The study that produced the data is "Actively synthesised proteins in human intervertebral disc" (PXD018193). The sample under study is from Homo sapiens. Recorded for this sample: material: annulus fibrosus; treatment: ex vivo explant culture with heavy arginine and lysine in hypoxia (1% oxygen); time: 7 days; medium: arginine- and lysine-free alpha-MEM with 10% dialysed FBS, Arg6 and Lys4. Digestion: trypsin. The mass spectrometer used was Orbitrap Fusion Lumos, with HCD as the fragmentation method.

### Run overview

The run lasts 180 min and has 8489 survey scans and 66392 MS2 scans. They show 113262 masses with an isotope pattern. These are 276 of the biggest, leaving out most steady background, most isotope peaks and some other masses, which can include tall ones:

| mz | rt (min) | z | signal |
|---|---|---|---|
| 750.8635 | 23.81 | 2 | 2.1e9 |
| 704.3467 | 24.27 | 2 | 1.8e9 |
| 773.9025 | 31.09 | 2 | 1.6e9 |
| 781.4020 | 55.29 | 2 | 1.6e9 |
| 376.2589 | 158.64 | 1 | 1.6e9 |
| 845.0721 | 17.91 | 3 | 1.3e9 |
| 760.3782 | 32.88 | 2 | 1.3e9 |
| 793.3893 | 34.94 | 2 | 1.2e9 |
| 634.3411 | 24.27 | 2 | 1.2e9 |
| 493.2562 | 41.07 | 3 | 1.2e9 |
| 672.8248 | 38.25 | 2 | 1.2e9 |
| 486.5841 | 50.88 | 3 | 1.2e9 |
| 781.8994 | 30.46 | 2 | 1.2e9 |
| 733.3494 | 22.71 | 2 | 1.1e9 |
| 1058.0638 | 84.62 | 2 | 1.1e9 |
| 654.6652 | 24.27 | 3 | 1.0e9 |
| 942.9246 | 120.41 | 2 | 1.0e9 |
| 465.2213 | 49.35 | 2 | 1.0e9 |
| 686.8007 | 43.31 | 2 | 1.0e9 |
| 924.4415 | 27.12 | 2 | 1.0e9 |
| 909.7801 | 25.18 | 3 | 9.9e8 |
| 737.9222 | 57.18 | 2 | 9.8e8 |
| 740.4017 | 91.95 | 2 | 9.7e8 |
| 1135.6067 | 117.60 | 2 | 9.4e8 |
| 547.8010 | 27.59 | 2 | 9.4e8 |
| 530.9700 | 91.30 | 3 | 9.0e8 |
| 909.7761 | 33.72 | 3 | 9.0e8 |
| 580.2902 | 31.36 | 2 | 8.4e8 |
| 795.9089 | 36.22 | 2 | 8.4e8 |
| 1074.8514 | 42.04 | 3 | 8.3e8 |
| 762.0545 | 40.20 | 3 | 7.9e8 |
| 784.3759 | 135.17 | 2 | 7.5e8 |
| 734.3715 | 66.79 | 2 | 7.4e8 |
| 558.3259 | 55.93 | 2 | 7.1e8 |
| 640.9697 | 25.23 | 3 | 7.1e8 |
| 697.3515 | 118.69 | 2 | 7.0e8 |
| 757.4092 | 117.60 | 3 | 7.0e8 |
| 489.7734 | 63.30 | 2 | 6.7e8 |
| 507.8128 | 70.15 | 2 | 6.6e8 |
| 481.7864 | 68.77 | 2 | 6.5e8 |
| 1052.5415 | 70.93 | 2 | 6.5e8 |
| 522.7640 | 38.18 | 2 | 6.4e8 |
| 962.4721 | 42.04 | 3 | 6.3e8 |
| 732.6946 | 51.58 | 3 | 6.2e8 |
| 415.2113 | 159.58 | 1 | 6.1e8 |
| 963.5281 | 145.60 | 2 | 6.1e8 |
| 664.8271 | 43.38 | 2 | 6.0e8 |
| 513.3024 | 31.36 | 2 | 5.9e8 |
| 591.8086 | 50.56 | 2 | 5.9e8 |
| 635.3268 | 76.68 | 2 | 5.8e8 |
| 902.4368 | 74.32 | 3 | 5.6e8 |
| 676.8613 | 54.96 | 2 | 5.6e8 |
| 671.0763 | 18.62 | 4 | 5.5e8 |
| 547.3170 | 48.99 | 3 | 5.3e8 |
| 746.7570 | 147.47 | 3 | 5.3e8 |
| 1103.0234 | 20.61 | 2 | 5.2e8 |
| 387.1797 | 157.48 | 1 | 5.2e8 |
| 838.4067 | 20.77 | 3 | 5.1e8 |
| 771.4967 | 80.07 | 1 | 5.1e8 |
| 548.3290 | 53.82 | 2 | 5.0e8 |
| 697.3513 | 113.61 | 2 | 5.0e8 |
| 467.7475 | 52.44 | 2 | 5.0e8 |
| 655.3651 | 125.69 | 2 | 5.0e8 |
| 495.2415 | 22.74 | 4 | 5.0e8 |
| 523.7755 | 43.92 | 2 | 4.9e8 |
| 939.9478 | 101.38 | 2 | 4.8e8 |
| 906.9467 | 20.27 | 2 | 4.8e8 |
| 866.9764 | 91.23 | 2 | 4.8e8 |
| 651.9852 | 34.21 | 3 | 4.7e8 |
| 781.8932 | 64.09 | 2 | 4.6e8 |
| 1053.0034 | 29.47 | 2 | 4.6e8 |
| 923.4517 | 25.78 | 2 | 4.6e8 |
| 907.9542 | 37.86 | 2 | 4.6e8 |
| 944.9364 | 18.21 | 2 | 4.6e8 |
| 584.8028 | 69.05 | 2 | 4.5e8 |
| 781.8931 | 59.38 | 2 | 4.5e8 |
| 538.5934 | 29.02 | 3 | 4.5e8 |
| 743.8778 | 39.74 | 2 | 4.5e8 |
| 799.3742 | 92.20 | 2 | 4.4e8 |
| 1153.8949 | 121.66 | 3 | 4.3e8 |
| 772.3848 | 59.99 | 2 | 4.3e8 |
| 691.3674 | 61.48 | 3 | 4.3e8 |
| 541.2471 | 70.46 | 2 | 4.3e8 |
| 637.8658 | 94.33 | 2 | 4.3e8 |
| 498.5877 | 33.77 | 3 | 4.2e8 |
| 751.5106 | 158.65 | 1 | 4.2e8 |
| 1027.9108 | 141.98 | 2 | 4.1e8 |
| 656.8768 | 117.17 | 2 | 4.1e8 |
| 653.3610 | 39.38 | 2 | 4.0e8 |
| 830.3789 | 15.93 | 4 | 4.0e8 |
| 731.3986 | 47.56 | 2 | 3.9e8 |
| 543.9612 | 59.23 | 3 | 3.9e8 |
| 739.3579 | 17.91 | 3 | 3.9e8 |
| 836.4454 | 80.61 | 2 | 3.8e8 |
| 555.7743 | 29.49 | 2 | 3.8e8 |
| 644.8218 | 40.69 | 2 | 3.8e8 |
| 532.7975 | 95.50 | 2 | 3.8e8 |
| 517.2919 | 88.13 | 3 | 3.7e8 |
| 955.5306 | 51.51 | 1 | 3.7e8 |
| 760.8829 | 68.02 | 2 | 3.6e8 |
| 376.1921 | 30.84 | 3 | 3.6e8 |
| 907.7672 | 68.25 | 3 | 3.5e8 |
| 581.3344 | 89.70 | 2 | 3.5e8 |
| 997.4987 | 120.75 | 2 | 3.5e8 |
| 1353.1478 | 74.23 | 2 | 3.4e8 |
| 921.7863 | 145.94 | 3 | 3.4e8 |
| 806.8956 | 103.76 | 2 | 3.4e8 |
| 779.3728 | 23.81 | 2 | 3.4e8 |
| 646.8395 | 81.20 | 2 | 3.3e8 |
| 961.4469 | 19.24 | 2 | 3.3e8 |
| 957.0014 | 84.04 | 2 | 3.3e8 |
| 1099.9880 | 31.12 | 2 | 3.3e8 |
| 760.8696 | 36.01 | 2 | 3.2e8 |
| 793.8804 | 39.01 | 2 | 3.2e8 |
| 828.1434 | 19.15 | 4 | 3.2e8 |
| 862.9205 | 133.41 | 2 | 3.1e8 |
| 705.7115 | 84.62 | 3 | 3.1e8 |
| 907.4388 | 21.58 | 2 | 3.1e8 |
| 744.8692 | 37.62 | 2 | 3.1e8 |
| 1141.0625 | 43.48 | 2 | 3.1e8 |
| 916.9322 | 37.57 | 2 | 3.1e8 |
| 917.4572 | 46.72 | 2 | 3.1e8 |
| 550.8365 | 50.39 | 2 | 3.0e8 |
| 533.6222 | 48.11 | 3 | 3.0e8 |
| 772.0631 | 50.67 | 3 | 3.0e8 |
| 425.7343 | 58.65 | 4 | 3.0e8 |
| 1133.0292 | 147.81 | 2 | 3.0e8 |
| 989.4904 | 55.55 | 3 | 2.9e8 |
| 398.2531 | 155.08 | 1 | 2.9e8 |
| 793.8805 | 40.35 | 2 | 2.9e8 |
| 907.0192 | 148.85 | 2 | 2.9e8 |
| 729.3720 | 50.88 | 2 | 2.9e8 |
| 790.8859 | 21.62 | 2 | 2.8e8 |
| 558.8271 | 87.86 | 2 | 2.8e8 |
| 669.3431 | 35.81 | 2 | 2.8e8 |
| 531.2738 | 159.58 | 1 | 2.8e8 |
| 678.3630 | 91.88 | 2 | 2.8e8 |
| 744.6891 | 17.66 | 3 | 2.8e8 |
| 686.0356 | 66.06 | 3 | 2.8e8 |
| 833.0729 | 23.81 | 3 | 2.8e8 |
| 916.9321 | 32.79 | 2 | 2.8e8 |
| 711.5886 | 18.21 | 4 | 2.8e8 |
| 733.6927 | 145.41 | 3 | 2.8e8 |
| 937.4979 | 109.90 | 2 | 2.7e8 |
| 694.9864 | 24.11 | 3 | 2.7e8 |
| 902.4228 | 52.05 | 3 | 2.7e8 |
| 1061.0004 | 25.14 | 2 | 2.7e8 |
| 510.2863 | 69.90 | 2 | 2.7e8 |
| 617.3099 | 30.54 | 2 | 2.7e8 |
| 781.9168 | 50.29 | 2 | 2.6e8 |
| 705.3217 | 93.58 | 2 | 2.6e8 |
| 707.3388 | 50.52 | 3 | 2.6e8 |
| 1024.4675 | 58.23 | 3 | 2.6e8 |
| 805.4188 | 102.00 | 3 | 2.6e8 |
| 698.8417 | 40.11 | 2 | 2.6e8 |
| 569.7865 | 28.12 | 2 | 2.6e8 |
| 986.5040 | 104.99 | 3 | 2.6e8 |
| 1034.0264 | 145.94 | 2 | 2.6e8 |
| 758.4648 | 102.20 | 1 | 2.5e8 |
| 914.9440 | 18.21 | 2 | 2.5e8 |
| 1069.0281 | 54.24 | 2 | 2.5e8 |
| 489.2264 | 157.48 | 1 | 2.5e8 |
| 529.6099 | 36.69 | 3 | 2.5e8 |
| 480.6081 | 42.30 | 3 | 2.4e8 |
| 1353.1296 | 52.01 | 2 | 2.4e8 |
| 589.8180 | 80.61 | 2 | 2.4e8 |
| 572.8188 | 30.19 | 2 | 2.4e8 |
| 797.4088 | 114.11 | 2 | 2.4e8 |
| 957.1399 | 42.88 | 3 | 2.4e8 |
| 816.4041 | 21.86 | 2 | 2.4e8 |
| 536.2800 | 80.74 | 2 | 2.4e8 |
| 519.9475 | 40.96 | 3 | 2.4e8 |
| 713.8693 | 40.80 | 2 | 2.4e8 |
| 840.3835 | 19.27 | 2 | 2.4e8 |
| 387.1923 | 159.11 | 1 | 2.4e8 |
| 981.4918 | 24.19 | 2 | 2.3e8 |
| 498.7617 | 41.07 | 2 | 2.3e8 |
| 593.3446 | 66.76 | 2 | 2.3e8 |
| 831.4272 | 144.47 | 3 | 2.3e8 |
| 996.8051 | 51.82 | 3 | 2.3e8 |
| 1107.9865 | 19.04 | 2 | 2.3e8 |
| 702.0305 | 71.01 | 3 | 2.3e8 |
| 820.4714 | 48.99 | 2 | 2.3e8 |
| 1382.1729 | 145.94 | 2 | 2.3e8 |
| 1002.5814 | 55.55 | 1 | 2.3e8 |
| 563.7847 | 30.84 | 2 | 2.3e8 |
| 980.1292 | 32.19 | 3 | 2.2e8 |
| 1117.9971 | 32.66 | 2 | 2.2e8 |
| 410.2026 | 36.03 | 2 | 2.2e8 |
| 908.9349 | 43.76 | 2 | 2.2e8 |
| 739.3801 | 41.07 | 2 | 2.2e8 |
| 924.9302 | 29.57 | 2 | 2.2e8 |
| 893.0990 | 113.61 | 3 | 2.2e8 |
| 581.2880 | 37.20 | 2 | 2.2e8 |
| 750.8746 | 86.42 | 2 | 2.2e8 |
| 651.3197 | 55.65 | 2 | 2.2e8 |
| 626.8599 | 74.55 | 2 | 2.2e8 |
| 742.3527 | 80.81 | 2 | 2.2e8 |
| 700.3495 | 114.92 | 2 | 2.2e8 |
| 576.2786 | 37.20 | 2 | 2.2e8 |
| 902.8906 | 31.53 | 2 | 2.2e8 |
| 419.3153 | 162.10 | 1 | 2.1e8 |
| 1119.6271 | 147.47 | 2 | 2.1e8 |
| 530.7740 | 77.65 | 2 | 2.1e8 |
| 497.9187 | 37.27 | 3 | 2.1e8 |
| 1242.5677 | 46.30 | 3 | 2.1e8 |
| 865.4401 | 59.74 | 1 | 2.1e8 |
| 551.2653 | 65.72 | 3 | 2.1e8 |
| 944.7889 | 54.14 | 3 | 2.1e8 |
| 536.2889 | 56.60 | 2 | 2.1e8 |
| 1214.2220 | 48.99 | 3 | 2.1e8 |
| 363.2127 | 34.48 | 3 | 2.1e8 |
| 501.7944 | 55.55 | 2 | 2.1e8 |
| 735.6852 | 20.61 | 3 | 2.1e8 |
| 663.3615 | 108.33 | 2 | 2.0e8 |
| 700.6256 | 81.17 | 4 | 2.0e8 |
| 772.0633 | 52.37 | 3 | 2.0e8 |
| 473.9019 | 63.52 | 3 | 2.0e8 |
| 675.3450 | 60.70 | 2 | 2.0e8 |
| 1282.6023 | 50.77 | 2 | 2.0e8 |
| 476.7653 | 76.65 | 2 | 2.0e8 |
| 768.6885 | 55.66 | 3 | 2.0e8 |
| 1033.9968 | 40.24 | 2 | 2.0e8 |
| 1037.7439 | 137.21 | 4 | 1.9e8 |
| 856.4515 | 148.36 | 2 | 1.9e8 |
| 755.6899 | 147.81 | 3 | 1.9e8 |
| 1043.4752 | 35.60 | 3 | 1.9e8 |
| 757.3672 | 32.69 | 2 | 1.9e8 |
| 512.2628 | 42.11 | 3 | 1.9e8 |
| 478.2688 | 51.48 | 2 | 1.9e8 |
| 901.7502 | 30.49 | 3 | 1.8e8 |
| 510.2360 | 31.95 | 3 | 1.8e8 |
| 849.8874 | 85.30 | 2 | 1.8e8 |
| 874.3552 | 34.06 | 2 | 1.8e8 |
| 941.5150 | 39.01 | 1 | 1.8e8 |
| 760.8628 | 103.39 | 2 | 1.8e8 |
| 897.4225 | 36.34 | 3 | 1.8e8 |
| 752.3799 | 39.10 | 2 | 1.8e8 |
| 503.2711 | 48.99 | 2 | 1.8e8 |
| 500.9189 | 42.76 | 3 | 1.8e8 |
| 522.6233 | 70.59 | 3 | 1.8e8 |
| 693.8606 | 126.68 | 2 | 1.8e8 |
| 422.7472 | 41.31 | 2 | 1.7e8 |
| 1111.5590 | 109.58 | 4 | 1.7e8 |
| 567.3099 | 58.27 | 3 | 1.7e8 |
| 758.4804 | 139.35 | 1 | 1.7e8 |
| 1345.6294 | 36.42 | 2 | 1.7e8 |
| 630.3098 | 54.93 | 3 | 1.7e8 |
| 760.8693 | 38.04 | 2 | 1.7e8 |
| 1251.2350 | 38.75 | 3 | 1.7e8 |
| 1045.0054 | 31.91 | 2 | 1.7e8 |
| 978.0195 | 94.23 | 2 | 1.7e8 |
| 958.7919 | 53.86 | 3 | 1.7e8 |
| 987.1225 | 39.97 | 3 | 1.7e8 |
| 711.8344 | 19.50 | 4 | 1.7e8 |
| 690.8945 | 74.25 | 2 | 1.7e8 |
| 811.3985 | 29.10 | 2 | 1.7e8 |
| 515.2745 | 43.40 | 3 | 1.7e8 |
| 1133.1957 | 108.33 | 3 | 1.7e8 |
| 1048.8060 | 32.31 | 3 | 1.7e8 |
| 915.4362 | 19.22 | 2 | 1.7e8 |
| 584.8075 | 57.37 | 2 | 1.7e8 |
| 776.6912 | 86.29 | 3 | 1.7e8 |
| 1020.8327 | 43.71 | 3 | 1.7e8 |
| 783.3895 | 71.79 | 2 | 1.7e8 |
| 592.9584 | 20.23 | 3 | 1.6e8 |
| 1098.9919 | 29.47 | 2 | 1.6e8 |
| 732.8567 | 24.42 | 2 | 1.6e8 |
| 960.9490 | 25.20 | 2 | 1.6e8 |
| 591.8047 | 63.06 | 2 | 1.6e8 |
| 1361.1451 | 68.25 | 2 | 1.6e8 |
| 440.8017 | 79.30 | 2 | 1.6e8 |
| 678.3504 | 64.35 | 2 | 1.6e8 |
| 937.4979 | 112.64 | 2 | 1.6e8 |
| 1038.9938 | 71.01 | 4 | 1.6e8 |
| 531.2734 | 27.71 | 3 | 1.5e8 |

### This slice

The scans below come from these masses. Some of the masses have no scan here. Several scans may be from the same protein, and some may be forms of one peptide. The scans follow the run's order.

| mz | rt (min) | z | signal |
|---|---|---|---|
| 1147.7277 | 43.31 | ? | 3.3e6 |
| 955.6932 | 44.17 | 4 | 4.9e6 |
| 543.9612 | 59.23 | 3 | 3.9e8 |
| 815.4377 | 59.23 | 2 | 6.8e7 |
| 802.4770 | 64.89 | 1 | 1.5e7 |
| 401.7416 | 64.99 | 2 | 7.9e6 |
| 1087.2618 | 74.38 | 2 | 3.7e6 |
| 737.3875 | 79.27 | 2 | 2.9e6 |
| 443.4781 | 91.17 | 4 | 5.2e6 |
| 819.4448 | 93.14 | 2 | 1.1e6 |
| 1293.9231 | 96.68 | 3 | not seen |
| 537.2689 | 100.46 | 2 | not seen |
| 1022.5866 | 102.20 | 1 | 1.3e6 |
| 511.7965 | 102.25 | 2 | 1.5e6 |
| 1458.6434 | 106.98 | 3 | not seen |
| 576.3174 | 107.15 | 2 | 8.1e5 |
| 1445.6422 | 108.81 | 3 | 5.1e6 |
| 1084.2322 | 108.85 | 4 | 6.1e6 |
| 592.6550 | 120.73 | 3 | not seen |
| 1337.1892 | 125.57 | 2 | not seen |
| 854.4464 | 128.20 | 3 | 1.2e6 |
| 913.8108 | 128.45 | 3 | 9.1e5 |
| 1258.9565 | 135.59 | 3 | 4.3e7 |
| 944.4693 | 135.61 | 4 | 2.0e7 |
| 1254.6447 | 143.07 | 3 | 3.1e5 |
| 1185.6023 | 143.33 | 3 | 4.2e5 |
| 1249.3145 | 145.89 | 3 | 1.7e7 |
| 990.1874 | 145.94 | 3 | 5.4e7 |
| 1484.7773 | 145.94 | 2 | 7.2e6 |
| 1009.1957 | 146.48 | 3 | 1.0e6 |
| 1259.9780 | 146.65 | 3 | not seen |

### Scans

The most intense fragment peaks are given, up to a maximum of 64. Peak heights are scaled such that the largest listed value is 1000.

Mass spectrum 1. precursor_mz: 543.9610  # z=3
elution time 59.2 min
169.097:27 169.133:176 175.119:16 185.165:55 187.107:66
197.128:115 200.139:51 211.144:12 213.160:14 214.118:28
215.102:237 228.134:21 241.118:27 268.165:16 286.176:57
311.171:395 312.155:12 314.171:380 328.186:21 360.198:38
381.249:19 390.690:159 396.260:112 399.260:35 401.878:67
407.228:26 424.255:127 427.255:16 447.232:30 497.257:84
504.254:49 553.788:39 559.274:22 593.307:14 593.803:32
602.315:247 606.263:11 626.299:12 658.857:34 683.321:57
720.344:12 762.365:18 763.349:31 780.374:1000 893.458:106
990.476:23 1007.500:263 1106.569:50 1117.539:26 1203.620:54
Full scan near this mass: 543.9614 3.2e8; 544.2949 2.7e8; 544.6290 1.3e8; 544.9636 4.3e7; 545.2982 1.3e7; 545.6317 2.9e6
Interpreted peaks: y1 +R 175.119, y3 +GQ 360.198, y4 +H 497.257, y5 +E 626.299, y6 +G 683.321, y7 +P 780.374, y7++ 390.690, y8 +L 893.458, y8++ 447.232, y9 +N 1007.500, y9++ 504.254, y10 +V 1106.569, y10++ 553.788, y11 +P 1203.620, y11++ 602.315, y12++ +I 658.857, b2 +VD 215.102, b3 +V 314.171, b4 +I 427.255, y7-H2O 762.365, y7-NH3 763.349, y9-NH3 990.476, y11-H2O++ 593.307, y11-NH3++ 593.803, a2 187.107, a3 286.176, a4 399.260, int. PV-CO 169.133, int. VI-CO 185.165, int. PV 197.128, int. NL-CO 200.139, int. IP 211.144, int. VI 213.160, int. VN 214.118, int. NL 228.134, int. LPG 268.165, int. PVN 311.171, int. DVI 328.186, int. IPVN 424.255, int. PGEHGQ 606.263
Shortlist:
- VDVIPVNLPGEHGQR 99%

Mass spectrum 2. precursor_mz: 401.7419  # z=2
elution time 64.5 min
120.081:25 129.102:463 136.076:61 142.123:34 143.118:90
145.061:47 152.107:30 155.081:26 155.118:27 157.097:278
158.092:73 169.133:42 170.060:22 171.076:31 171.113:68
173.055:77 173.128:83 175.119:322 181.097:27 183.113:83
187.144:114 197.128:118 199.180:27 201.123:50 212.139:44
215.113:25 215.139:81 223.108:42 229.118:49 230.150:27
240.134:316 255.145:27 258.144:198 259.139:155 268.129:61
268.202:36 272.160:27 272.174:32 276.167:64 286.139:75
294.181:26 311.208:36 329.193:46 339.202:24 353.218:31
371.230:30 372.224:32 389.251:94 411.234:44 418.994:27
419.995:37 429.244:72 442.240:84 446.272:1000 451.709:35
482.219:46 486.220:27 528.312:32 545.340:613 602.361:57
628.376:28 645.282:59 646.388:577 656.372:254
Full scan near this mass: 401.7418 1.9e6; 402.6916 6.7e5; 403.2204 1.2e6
Interpreted peaks: y1 +R 175.119, y2 +T 276.167, y3 +L 389.251, y4 +G 446.272, y5 +V 545.340, y6 +T 646.388, b1 +[Carbamyl]-L 157.097, b2 +T 258.144, y1-NH3 158.092, y2-NH3 259.139, y3-NH3 372.224, y4-NH3 429.244, y5-NH3 528.312, b2-H2O 240.134, b3-H2O 339.202, a1 129.102, a2 230.150, int. GL-CO 143.118, int. GL 171.113, int. TV-CO 173.128, int. TV-H2O 183.113, int. LT-CO 187.144, int. LT-H2O 197.128, int. TV 201.123, int. LT 215.139, int. GLT 272.160, int. TVGL 371.230
Shortlist:
- [Carbamyl]-LTVGLTR 90%

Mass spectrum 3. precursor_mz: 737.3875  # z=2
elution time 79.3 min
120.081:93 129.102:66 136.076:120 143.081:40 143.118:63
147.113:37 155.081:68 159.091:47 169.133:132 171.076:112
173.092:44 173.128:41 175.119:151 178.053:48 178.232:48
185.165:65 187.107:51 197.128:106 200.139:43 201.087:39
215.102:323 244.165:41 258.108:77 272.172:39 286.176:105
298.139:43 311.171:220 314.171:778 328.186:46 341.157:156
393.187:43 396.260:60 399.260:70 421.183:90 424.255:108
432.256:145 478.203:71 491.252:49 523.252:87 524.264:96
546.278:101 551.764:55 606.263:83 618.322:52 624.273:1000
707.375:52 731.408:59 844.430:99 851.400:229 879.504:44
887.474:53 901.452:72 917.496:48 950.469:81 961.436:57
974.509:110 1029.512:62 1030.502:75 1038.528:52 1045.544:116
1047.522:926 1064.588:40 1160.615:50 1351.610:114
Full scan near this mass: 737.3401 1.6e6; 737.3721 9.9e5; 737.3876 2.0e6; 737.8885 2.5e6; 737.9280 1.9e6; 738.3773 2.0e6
Relative to scan 1, the neutral mass is about 156.10 Da lighter. Recurring here: scan 1's b2 and b3. Shifted by that mass: that scan's y4 to 341.157 (y3 here), y7 to 624.273 (y6 here), y9 to 851.400 (y8 here), y10 to 950.469 (y9 here), y11 to 1047.522 (y10 here).
Interpreted peaks: y3 +HGQ 341.157, y6 +PGE 624.273, y8 +NL 851.400, y9 +V 950.469, y10 +P 1047.522, y10++ 524.264, y11 +I 1160.615, b2 +VD 215.102, b3 +V 314.171, y6-H2O 606.263, y10-H2O 1029.512, y10-NH3 1030.502, a2 187.107, a3 286.176, int. PG 155.081, int. PV-CO 169.133, int. PV 197.128, int. PVN 311.171, int. DVI 328.186, int. PGEH 421.183, int. IPVN 424.255, int. PGEHG 478.203
Shortlist:
- VDVIPVNLPGEHGQ 99%

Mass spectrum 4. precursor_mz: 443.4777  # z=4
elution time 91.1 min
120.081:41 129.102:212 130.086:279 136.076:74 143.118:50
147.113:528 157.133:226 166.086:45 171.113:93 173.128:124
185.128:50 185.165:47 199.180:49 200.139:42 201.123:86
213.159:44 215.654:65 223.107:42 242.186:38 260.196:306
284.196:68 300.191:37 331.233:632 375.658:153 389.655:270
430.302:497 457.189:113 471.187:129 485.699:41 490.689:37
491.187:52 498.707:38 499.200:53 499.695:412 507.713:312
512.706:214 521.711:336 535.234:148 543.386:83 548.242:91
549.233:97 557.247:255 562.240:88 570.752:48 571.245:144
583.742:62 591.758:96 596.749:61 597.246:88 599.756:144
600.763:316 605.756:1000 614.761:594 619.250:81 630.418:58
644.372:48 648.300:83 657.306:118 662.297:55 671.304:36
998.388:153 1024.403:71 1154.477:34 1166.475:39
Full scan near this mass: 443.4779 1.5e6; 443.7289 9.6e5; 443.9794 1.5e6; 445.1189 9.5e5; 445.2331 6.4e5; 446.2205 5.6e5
Interpreted peaks: none made
Shortlist: unidentified

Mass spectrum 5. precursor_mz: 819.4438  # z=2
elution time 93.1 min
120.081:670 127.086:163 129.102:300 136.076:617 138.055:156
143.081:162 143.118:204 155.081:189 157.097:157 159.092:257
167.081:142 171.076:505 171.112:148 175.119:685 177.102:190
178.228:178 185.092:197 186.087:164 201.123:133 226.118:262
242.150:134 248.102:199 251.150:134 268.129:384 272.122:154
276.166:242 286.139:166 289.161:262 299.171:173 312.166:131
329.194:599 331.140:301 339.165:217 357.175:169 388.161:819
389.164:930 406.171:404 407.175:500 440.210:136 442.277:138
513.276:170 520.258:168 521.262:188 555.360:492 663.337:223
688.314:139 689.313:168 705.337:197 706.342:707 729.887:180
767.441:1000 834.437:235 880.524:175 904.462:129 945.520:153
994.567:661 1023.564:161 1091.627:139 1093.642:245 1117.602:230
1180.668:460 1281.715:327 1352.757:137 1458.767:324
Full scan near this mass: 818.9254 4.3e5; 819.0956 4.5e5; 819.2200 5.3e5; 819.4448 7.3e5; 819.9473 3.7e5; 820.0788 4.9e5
Interpreted peaks: y1 +R 175.119, y3 +PG 329.194, y4 +L 442.277, y5 +L 555.360, y7 +PD 767.441, y8 +I 880.524, y9 +N 994.567, y10 +V 1093.642, y11 +S 1180.668, y12 +T 1281.715, y13 +A 1352.757, b2 +PS 185.092, b3 +T 286.139, b4 +A 357.175, y3-NH3 312.166, b2-H2O 167.081, b3-H2O 268.129, b4-H2O 339.165, b5-H2O 440.210, a2 157.097
Shortlist:
- PSTATSVNIPDLLPGR 99%

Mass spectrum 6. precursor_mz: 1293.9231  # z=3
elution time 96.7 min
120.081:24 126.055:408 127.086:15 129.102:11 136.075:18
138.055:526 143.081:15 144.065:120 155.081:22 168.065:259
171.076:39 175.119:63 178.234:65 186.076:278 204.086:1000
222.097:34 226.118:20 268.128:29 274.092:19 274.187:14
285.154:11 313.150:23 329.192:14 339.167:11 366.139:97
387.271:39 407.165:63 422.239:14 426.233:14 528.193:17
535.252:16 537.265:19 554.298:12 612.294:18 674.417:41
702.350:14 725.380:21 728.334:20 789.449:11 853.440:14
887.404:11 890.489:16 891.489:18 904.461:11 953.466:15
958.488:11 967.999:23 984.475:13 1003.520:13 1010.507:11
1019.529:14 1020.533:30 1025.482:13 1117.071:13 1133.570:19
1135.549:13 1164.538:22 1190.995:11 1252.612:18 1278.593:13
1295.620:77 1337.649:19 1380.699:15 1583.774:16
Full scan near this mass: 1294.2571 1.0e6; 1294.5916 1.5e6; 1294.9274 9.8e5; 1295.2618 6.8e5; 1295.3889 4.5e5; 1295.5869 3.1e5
Interpreted peaks: none made
Shortlist: unassigned

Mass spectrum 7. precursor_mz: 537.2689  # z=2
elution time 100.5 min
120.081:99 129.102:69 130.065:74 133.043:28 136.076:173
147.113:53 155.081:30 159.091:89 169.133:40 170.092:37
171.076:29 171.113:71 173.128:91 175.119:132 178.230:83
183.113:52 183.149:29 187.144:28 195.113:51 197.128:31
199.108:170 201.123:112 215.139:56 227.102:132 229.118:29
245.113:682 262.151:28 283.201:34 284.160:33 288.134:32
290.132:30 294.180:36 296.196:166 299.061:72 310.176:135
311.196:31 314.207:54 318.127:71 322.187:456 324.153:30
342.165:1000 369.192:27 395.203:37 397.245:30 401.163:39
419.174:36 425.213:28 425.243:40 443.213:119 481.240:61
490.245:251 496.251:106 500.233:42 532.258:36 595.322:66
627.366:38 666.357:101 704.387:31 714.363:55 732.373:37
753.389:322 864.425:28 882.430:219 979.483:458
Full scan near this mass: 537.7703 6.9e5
Interpreted peaks: y2 +PE 245.113, y3 +P 342.165, y4 +T 443.213, b2 +VT 201.123, b3 +I 314.207, b6 +MWT 732.373, y2-H2O 227.102, y3-H2O 324.153, b2-H2O 183.113, b3-H2O 296.196, b6-H2O 714.363, a2 173.128, int. MWT-H2O 401.163, int. MWT 419.174, int. TIMW 532.258, immonium W 159.091
Shortlist:
- VTIMWTPPE 99%

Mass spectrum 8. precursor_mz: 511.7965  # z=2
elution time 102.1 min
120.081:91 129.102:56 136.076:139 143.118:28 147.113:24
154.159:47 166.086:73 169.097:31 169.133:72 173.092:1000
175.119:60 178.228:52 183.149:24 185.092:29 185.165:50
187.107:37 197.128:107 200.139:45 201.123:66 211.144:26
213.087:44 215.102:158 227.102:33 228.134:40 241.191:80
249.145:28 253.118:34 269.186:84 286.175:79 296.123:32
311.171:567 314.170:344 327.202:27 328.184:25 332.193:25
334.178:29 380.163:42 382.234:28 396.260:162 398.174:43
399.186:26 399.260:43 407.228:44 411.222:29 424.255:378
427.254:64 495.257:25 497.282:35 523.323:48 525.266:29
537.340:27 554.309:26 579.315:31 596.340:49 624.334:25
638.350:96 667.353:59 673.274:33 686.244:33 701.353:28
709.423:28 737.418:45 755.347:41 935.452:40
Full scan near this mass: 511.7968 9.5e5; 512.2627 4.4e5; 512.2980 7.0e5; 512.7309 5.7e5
Compared with scan 3, the neutral mass is about 451.18 Da lighter. Recurring here: scan 3's b2 and b3. Shifted by that mass: scan 3's y6 to 173.092 (y2 here), y10 to 596.340 (y6 here), y11 to 709.423 (y7 here).
Interpreted peaks: y2 +PG 173.092, y3 +L 286.175, y6 +PVN 596.340, y7 +I 709.423, b2 +VD 215.102, b3 +V 314.170, b4 +I 427.254, b7 +PVN 737.418, y6-NH3 579.315, a2 187.107, a4 399.260, int. PVN 311.171, int. VNL 327.202, int. DVI 328.184, int. IPVN 424.255
Shortlist:
- VDVIPVNLPG 98%

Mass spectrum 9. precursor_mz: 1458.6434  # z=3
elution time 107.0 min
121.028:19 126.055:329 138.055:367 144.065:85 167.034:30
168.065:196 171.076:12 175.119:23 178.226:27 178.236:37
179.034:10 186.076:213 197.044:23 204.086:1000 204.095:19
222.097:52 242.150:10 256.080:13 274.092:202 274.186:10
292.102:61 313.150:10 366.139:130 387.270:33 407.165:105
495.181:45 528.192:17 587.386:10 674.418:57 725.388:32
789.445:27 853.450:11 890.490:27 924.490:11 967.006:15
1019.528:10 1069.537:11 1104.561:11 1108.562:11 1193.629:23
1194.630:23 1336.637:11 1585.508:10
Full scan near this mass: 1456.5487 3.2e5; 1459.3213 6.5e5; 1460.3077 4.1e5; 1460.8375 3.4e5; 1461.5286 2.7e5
Interpreted peaks: none made
Shortlist: no confident match

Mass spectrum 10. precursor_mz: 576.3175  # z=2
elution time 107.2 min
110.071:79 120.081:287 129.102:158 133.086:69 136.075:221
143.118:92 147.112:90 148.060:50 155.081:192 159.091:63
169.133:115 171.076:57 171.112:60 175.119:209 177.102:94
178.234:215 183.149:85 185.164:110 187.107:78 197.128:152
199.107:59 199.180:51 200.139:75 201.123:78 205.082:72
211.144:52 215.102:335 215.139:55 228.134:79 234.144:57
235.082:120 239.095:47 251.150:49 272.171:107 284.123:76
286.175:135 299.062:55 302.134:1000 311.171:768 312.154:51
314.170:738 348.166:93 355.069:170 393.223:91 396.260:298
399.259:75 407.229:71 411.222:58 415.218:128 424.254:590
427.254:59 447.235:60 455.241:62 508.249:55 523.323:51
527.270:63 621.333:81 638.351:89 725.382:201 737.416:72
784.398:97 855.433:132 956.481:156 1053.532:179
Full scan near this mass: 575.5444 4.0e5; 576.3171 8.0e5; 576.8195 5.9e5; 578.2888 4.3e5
Relative to scan 8, this peptide measures about 129.04 Da heavier. The peaks in common include that scan's b2, b3, b4 and b7. Moved by the same mass: scan 8's y2 to 302.134 (y3 here), y3 to 415.218 (y4 here), y6 to 725.382 (y7 here).
Interpreted peaks: y1 +E 148.060, y2 +G 205.082, y3 +P 302.134, y4 +L 415.218, y7 +PVN 725.382, b2 +VD 215.102, b3 +V 314.170, b4 +I 427.254, b7 +PVN 737.416, y3-H2O 284.123, a2 187.107, a3 286.175, a4 399.259, int. PVN 311.171, int. IPVN 424.254
Shortlist:
- VDVIPVNLPGE 99%

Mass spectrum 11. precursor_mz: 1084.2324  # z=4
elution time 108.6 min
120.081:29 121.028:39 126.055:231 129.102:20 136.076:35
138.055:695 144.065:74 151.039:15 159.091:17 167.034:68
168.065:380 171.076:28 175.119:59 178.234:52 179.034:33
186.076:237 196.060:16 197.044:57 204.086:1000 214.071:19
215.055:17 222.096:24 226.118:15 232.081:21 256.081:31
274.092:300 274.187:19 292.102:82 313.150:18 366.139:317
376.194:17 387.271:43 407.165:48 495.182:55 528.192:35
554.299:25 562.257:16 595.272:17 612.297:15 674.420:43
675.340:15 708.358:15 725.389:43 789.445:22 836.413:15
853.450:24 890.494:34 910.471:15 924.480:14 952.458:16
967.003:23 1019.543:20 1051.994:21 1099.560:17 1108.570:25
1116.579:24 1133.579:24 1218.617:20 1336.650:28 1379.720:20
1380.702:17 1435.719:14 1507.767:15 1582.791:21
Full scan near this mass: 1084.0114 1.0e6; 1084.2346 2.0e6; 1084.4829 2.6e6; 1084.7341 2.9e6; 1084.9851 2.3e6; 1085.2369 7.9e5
Interpreted peaks: none made
Shortlist: none found

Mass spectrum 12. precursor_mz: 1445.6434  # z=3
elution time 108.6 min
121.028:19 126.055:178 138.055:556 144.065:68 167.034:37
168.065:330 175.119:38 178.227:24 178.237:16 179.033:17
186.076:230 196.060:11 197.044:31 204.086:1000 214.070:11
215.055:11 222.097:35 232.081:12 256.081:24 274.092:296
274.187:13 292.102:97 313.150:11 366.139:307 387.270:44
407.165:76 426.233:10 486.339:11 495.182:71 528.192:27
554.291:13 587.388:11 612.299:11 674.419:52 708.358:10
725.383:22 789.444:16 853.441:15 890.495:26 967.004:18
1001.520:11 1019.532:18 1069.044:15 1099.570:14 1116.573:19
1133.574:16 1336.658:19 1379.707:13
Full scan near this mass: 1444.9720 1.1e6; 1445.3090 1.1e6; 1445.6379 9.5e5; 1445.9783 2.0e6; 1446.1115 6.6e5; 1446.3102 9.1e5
Interpreted peaks: none made
Shortlist: no reliable match

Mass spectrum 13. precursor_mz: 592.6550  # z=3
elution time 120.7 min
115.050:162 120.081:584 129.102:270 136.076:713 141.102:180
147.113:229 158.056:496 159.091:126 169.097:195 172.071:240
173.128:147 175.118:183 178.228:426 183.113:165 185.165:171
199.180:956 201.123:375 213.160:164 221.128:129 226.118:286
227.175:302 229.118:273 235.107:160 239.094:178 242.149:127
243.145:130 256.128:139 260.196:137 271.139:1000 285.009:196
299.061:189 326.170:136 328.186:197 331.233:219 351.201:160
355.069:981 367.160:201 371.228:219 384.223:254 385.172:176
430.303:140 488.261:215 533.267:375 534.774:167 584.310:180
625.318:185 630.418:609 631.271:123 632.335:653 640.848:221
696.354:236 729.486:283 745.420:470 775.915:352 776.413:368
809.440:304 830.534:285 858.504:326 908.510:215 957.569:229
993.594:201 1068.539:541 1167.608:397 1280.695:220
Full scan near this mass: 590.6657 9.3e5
Interpreted peaks: y1 +K 147.113, y2 +I 260.196, y3 +A 331.233, y4 +V 430.303, y6 +SL 630.418, y7 +V 729.486, y8 +T 830.534, y9 +Y 993.594, y12 +ASE 1280.695, b1 +[Carbamyl]-N 158.056, b2 +L 271.139, y1-H2O 129.102, a2 243.145, int. PAS 256.128, int. SLVA 371.228, int. PASE 385.172, immonium Y 136.076
Shortlist:
- [Carbamyl]-NLQPASEYTVSLVAIK 90%

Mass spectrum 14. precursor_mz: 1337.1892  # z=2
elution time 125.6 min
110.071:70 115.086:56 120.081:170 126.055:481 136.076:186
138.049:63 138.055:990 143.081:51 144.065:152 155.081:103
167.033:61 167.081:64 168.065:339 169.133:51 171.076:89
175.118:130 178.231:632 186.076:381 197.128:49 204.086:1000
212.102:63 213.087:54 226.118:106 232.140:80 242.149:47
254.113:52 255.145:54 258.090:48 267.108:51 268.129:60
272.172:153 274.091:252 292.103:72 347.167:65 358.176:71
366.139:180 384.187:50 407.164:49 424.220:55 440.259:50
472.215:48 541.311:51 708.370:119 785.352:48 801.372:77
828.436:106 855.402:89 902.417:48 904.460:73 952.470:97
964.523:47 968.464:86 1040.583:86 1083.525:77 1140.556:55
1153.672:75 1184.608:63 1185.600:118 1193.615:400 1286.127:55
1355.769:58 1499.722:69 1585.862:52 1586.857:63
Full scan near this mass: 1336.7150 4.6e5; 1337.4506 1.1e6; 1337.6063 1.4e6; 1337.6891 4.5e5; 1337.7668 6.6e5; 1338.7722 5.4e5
Interpreted peaks: y1 +R 175.118, y2 +P 272.172, y4 +PA 440.259, y5 +T 541.311, y7 +TW 828.436, y9 +VI 1040.583, y10 +I 1153.672, y12 +TT 1355.769, y14 +TE 1585.862, y21++ 1193.615, y2-NH3 255.145, y21-H2O++ 1184.608, immonium Y 136.076, y14 isotope 1586.857
Shortlist:
- SSIPPYNTEVTETTIVITWTPAPR 90%

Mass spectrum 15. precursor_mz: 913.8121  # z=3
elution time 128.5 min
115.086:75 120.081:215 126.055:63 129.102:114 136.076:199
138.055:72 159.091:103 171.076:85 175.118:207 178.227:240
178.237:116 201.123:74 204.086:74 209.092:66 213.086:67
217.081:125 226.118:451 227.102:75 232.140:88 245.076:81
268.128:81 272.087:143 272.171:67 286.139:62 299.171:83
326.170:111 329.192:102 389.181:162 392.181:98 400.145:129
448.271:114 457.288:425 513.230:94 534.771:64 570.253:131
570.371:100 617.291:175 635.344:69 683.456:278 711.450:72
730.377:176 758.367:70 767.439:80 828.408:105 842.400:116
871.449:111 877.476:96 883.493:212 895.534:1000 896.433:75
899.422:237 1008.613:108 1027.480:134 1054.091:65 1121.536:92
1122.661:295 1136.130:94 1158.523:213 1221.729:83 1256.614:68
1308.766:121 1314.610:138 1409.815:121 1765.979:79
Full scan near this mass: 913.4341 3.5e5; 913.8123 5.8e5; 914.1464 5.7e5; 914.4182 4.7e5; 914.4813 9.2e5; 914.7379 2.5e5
Interpreted peaks: y4 457.288, y5 +L 570.371, y6 +L 683.456, y8 +PD 895.534, y8++ 448.271, y9 +I 1008.613, y10 +N 1122.661, y11 +V 1221.729, y12 +S 1308.766, y13 +T 1409.815, y17 1765.979, y17++ 883.493, y20++ +LDL 1054.091, b2 +DE 245.076, b10 1158.523, y1-H2O 129.102, a2 217.081, int. EP-H2O 209.092, int. PD 213.086, int. PQ 226.118, int. EP 227.102, int. PST-H2O 268.128, int. PST 286.139, int. DLP 326.170, int. PQY 389.181, int. YLD 392.181, int. PQYLD 617.291, int. PQYLDL 730.377, immonium Y 136.076
Shortlist:
- DEPQYLDLPSTATSVNIPDLLPGRK 99%

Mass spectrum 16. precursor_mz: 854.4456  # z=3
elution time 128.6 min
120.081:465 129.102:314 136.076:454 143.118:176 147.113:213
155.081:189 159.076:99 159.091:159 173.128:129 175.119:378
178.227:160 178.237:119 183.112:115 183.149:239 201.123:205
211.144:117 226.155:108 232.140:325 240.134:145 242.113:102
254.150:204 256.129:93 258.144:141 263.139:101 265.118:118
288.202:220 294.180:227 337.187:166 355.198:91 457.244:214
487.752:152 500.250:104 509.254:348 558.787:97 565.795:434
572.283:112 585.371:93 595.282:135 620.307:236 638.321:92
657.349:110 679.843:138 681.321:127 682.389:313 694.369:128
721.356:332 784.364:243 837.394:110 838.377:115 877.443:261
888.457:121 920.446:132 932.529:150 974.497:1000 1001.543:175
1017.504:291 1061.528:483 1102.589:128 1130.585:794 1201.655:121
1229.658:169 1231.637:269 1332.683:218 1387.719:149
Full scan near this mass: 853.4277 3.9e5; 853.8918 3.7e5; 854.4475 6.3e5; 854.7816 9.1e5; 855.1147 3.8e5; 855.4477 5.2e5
Interpreted peaks: y1 +K 147.113, y2 +F 294.180, y3 +Y 457.244, y4 +Y 620.307, y5 +T 721.356, y7 +GV 877.443, y8 +P 974.497, y8++ 487.752, y9 +S 1061.528, y11 +GL 1231.637, y12 +T 1332.683, b2 +LP 211.144, b6 682.389, b9 +TFA 1001.543, b10 +E 1130.585, b10++ 565.795, b11 +V 1229.658, b13 +TG 1387.719, b13++ 694.369, y1-H2O 129.102, a2 183.149, a10 1102.589, a11 1201.655, int. PG 155.081, int. TG 159.076, int. IS-CO 173.128, int. IS-H2O 183.112, int. IS 201.123, int. VTG-H2O 240.134, int. SPG 242.113, int. PGV 254.150, int. VTG 258.144, int. TY 265.118, int. GLSP 355.198, int. PGVTYY 681.321, immonium F 120.081, immonium Y 136.076
Shortlist:
- LPISRN[Deamidated]TFAEVTGLSPGVTYYFK 95%

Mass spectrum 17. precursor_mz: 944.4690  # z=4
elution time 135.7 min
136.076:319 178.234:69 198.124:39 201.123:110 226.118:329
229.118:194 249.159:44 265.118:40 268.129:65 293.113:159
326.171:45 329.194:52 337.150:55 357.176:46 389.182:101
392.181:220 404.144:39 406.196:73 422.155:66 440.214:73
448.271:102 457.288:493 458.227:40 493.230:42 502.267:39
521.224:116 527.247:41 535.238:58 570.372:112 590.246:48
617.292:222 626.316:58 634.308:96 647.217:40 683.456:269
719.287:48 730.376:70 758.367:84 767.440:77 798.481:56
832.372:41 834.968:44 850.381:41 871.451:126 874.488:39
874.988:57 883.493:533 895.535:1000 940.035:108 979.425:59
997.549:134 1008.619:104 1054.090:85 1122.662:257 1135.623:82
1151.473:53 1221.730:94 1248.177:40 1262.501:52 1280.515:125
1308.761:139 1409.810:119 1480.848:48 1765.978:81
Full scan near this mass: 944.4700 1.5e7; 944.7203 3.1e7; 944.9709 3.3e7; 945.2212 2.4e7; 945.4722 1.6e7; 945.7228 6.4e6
Against scan 15, the neutral mass is about 1035.43 Da heavier. Shared peaks include that scan's y9, y10, y11, y12, y13, y17, y17++ and y20++. Shifted by that mass: scan 15's b2 to 1280.515 (b11 here).
Interpreted peaks: y4 457.288, y5 +L 570.372, y6 +L 683.456, y7 +D 798.481, y8 +P 895.535, y8++ 448.271, y9 +I 1008.619, y10 +N 1122.662, y11 +V 1221.730, y12 +S 1308.761, y13 +T 1409.810, y14 +A 1480.848, y16++ +ST 834.968, y17 +P 1765.978, y17++ 883.493, y18++ +L 940.035, y19++ +D 997.549, y20++ +L 1054.090, y21++ +Y 1135.623, y23++ +PQ 1248.177, b2 +VE 229.118, b3 +Y 392.181, b4 +E 521.224, b5 +L 634.308, b7 +SE 850.381, b8 +E 979.425, b10 +GD 1151.473, b11 +E 1280.515, y17-H2O++ 874.488, y17-NH3++ 874.988, b7-H2O 832.372, b11-H2O 1262.501, a2 201.123, a4 493.230, int. PQ-CO 198.124, int. PQ 226.118, int. EY-CO 265.118, int. EY 293.113, int. DLP 326.171, int. PSTA 357.176, int. PQY 389.182, int. EYE-H2O 404.144, int. YEL 406.196, int. EYE 422.155, int. NIPD 440.214, int. PSTAT 458.227, int. PQYL 502.267, int. EYEL 535.238, int. PQYLD 617.292, int. PQYLDL 730.376, immonium Y 136.076
Shortlist:
- VEYELSEEGDEPQYLDLPSTATSVNIPDLLPGRK 99%

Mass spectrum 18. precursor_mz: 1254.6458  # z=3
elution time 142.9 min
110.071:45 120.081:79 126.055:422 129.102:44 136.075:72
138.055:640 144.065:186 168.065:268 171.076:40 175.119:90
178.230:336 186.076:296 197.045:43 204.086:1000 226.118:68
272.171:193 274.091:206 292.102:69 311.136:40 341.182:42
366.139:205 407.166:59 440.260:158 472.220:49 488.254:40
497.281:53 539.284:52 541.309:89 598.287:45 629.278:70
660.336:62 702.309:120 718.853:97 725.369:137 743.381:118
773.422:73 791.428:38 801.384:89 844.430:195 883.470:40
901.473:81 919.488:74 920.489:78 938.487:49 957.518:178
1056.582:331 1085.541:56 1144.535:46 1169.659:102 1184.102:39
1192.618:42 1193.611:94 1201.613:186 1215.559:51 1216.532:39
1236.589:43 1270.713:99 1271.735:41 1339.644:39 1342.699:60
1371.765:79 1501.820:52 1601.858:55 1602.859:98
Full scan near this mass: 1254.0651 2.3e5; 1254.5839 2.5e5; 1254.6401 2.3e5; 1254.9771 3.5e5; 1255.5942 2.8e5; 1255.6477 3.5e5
Interpreted peaks: y1 +R 175.119, y2 +P 272.171, y4 +PA 440.260, y5 +T 541.309, y6 +W[Oxidation] 743.381, y7 +T 844.430, y8 +I 957.518, y9 +V 1056.582, y10 +I 1169.659, y11 +T 1270.713, y12 +T 1371.765, y14 +TE 1601.858, y21++ 1201.613, b8 791.428, b9 +Q 919.488, y6-H2O 725.369, y21-H2O++ 1192.618, b7-H2O 660.336, b8-H2O 773.422, b9-H2O 901.473, b14-H2O 1342.699, int. PPYN 472.220, int. PGSSIP 539.284, int. PPYNTE 702.309, immonium F 120.081, immonium Y 136.075, b9 isotope 920.489, y14 isotope 1602.859
Shortlist:
- ATGVFTTLQPGSSIPPYNTEVTETTIVITW[Oxidation]TPAPR 40%

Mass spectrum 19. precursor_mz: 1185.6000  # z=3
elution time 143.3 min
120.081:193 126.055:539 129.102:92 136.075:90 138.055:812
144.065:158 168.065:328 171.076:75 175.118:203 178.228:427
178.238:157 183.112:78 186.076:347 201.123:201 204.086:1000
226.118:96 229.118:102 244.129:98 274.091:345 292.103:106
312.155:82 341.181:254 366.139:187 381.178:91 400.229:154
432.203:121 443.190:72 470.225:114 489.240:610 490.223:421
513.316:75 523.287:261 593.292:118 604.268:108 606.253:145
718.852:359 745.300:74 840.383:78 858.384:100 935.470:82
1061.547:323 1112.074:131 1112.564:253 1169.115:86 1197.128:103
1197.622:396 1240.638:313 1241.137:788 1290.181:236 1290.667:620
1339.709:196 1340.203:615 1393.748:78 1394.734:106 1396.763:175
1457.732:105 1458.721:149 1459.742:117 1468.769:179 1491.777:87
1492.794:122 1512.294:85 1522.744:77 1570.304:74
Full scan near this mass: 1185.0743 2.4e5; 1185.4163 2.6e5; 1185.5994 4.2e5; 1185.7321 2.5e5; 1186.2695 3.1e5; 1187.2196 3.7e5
Interpreted peaks: y1 +R 175.118, y4 +GQE 489.240, y5 +D 604.268, y15++ 935.470, y19++ 1112.564, y20++ +L 1169.115, y21++ +G 1197.622, y22++ +S 1241.137, y23++ +V 1290.667, y24++ +V 1340.203, y27++ +GSI 1468.769, y28++ +S 1512.294, b2 +EV 229.118, b3-H2O 312.155, b8-H2O 745.300, b9-H2O 858.384, a2 201.123, int. VSG-H2O 226.118, int. VSG 244.129, immonium Y 136.075
Shortlist:
- EVTSDSGSIVVSGLTPGVEYVYTIQ[Deamidated]VLRDGQER 60%

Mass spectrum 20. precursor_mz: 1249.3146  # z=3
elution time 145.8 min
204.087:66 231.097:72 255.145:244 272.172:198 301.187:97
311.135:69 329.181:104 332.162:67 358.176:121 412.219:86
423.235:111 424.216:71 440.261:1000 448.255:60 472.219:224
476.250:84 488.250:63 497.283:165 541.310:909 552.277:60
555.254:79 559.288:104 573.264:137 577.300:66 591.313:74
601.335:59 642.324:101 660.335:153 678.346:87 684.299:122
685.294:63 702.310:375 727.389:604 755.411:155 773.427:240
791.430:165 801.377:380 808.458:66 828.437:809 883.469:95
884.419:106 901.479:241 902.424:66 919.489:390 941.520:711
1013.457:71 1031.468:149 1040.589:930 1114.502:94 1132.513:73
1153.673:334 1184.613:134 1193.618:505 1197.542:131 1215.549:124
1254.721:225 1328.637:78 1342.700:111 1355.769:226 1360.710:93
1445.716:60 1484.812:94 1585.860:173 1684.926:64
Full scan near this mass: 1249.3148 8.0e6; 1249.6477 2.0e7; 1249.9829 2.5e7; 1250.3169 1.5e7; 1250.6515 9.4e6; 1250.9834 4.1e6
Against scan 14, the neutral mass is about 1072.56 Da heavier. Recurring here: that scan's y4, y5, y7, y9, y10, y12, y14 and y21++.
Interpreted peaks: y2 +PR 272.172, y4 +PA 440.261, y5 +T 541.310, y6 +W 727.389, y7 +T 828.437, y8 +I 941.520, y9 +V 1040.589, y10 +I 1153.673, y11 +T 1254.721, y12 +T 1355.769, y13 +E 1484.812, y14 +T 1585.860, y15 +V 1684.926, y21++ 1193.618, b4 329.181, b5 +F 476.250, b6 +T 577.300, b7 +T 678.346, b8 +L 791.430, b9 +Q 919.489, b14 1360.710, y2-NH3 255.145, y4-NH3 423.235, y21-H2O++ 1184.613, b6-H2O 559.288, b7-H2O 660.335, b8-H2O 773.427, b9-H2O 901.479, b14-H2O 1342.700, a4 301.187, a5 448.255, int. TE 231.097, int. PPY 358.176, int. PPYN 472.219, int. PPYNT 573.264, int. PPYNTE 702.310
Shortlist:
- ATGVFTTLQPGSSIPPYNTEVTETTIVITWTPAPR 99%

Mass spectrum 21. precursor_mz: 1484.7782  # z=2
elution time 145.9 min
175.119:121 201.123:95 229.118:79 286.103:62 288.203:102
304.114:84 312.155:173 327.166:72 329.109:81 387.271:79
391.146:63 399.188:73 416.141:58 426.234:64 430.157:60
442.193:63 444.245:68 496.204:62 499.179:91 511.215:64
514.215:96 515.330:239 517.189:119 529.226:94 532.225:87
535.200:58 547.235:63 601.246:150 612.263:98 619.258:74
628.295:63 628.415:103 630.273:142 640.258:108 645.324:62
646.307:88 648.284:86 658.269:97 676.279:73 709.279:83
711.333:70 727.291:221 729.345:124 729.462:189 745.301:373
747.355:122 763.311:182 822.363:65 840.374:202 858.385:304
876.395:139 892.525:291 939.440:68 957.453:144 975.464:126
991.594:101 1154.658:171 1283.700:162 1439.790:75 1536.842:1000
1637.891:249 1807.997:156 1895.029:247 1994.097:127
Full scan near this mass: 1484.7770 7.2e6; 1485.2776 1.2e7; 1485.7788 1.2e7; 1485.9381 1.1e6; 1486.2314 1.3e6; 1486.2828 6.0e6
Interpreted peaks: y1 +R 175.119, y2 +L 288.203, y3 +V 387.271, y4 +Q 515.330, y5 +I 628.415, y6 +T 729.462, y7 +Y 892.525, y8 +V 991.594, y9 +Y 1154.658, y10 +E 1283.700, y12 +GV 1439.790, y13 +P 1536.842, y14 +T 1637.891, y16 +GL 1807.997, y17 +S 1895.029, y18 +V 1994.097, b2 +EV 229.118, b5 +TSD 532.225, b6 +S 619.258, b7 +G 676.279, b8 +S 763.311, b9 +I 876.395, b10 +V 975.464, b3-H2O 312.155, b4-H2O 399.188, b5-H2O 514.215, b6-H2O 601.246, b7-H2O 658.269, b8-H2O 745.301, b9-H2O 858.385, b10-H2O 957.453, a2 201.123, a7 648.284, int. TSD-H2O 286.103, int. TSD 304.114, int. TSDS 391.146, int. PGVEYV 645.324
Shortlist:
- EVTSDSGSIVVSGLTPGVEYVYTIQVLR 99%

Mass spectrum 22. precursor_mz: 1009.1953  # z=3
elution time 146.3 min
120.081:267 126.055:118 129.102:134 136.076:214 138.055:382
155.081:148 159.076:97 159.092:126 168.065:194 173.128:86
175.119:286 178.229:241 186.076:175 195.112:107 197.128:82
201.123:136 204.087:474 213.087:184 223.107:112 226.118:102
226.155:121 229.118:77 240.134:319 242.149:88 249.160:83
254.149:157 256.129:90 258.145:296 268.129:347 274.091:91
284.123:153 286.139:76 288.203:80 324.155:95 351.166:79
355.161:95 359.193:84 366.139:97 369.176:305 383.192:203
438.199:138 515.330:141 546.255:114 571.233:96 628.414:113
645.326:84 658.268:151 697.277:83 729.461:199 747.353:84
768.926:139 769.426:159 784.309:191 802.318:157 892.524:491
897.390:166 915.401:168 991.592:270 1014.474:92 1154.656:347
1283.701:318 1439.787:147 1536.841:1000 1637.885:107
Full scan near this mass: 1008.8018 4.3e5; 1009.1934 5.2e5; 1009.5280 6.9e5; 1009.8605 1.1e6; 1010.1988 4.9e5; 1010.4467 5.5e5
Interpreted peaks: y1 +R 175.119, y2 +L 288.203, y4 +QV 515.330, y5 +I 628.414, y6 +T 729.461, y7 +Y 892.524, y8 +V 991.592, y9 +Y 1154.656, y10 +E 1283.701, y12 +GV 1439.787, y13 +P 1536.841, y13++ 768.926, y14 +T 1637.885, b2 +[Carbamidomethyl]-EV 286.139, b2-H2O 268.129, b3-H2O 369.176, b5-H2O 571.233, b6-H2O 658.268, b8-H2O 802.318, b9-H2O 915.401, b10-H2O 1014.474, a1 159.076, a2 258.145, a3 359.193, int. PG 155.081, int. VT-CO 173.128, int. VT 201.123, int. VE 229.118, int. IQ 242.149, int. PGV 254.149, int. TPG 256.129, int. PGVE 383.192, int. PGVEY 546.255, int. PGVEYV 645.326, immonium Y 136.076, y13++ isotope 769.426
Shortlist:
- [Carbamidomethyl]-EVTSDSGSIVVSGLTPGVEYVYTIQVLR 35%

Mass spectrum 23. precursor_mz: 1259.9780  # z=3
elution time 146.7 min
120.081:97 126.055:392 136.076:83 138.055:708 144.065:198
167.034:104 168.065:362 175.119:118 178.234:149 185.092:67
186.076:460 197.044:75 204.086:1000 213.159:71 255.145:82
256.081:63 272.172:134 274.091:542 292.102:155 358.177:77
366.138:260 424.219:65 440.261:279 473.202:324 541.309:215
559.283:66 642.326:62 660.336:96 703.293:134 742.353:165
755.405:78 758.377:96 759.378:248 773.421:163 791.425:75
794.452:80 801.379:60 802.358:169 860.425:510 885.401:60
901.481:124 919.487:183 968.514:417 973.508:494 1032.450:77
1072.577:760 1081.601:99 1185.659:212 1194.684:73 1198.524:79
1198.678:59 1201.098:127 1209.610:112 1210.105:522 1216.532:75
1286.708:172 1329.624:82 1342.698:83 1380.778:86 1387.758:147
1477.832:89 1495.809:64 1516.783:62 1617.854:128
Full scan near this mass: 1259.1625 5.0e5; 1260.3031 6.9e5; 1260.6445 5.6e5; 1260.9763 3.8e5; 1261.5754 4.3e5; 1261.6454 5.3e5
Interpreted peaks: y1 +R 175.119, y2 +P 272.172, y4 +PA 440.261, y5 +T 541.309, y6 +W[Dioxidation] 759.378, y7 +T 860.425, y8 +I 973.508, y9 +V 1072.577, y10 +I 1185.659, y11 +T 1286.708, y12 +T 1387.758, y14 +TE 1617.854, y21++ 1209.610, b8 791.425, b9 +Q 919.487, y2-NH3 255.145, y6-NH3 742.353, y21-NH3++ 1201.098, b6-H2O 559.283, b7-H2O 660.336, b8-H2O 773.421, b9-H2O 901.481, b14-H2O 1342.698, int. PPY 358.177, immonium F 120.081, immonium Y 136.076
Shortlist:
- ATGVFTTLQPGSSIPPYNTEVTETTIVITW[Dioxidation]TPAPR 40%

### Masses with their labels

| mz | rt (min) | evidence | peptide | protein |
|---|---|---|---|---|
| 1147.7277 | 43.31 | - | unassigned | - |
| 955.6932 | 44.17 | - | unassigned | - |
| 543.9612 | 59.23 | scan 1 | VDVIPVNLPGEHGQR | FN1 |
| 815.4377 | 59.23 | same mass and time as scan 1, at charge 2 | VDVIPVNLPGEHGQR | FN1 |
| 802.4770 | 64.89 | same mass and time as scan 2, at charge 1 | [Carbamyl]-LTVGLTR | FN1 |
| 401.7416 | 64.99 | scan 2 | [Carbamyl]-LTVGLTR | FN1 |
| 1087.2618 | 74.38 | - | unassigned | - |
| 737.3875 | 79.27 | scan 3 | VDVIPVNLPGEHGQ | FN1 |
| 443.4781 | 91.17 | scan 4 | unassigned | - |
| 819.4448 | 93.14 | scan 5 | PSTATSVNIPDLLPGR | FN1 |
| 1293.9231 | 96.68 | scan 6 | unassigned | - |
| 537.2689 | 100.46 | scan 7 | VTIMWTPPE | FN1 |
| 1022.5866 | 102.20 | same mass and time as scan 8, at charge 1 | VDVIPVNLPG | FN1 |
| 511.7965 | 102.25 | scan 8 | VDVIPVNLPG | FN1 |
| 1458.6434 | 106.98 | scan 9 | unassigned | - |
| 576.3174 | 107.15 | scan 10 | VDVIPVNLPGE | FN1 |
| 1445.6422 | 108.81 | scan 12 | unassigned | - |
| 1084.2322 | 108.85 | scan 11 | unassigned | - |
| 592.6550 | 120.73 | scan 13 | [Carbamyl]-NLQPASEYTVSLVAIK | FN1 |
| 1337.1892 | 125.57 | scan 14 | SSIPPYNTEVTETTIVITWTPAPR | FN1 |
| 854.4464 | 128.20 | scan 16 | LPISRN[Deamidated]TFAEVTGLSPGVTYYFK | FN1 |
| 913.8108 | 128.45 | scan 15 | DEPQYLDLPSTATSVNIPDLLPGRK | FN1 |
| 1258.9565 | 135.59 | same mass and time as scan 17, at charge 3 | VEYELSEEGDEPQYLDLPSTATSVNIPDLLPGRK | FN1 |
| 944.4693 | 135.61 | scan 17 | VEYELSEEGDEPQYLDLPSTATSVNIPDLLPGRK | FN1 |
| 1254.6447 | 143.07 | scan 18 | ATGVFTTLQPGSSIPPYNTEVTETTIVITW[Oxidation]TPAPR (only a guess) | FN1, if the peptide is right |
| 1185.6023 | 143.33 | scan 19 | EVTSDSGSIVVSGLTPGVEYVYTIQ[Deamidated]VLRDGQER (uncertain) | FN1, if the peptide is right |
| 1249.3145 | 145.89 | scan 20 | ATGVFTTLQPGSSIPPYNTEVTETTIVITWTPAPR | FN1 |
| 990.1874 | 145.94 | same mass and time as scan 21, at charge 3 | EVTSDSGSIVVSGLTPGVEYVYTIQVLR | FN1 |
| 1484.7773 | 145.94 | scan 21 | EVTSDSGSIVVSGLTPGVEYVYTIQVLR | FN1 |
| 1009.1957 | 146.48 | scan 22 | [Carbamidomethyl]-EVTSDSGSIVVSGLTPGVEYVYTIQVLR (only a guess) | FN1, if the peptide is right |
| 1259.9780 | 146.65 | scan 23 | ATGVFTTLQPGSSIPPYNTEVTETTIVITW[Dioxidation]TPAPR (only a guess) | FN1, if the peptide is right |

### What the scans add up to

- Scans 1, 2, 3, 5, 7, 8, 10, 13, 14, 15, 16, 17, 20 and 21: 14 peptides of Fibronectin (FN1, P02751). These scans cover residues 752-785, 923-931, 939-976, 1029-1035, 1055-1070, 1078-1112 and 1130-1157 of its 2477 residues. Scans 18, 19, 22 and 23 may belong here too.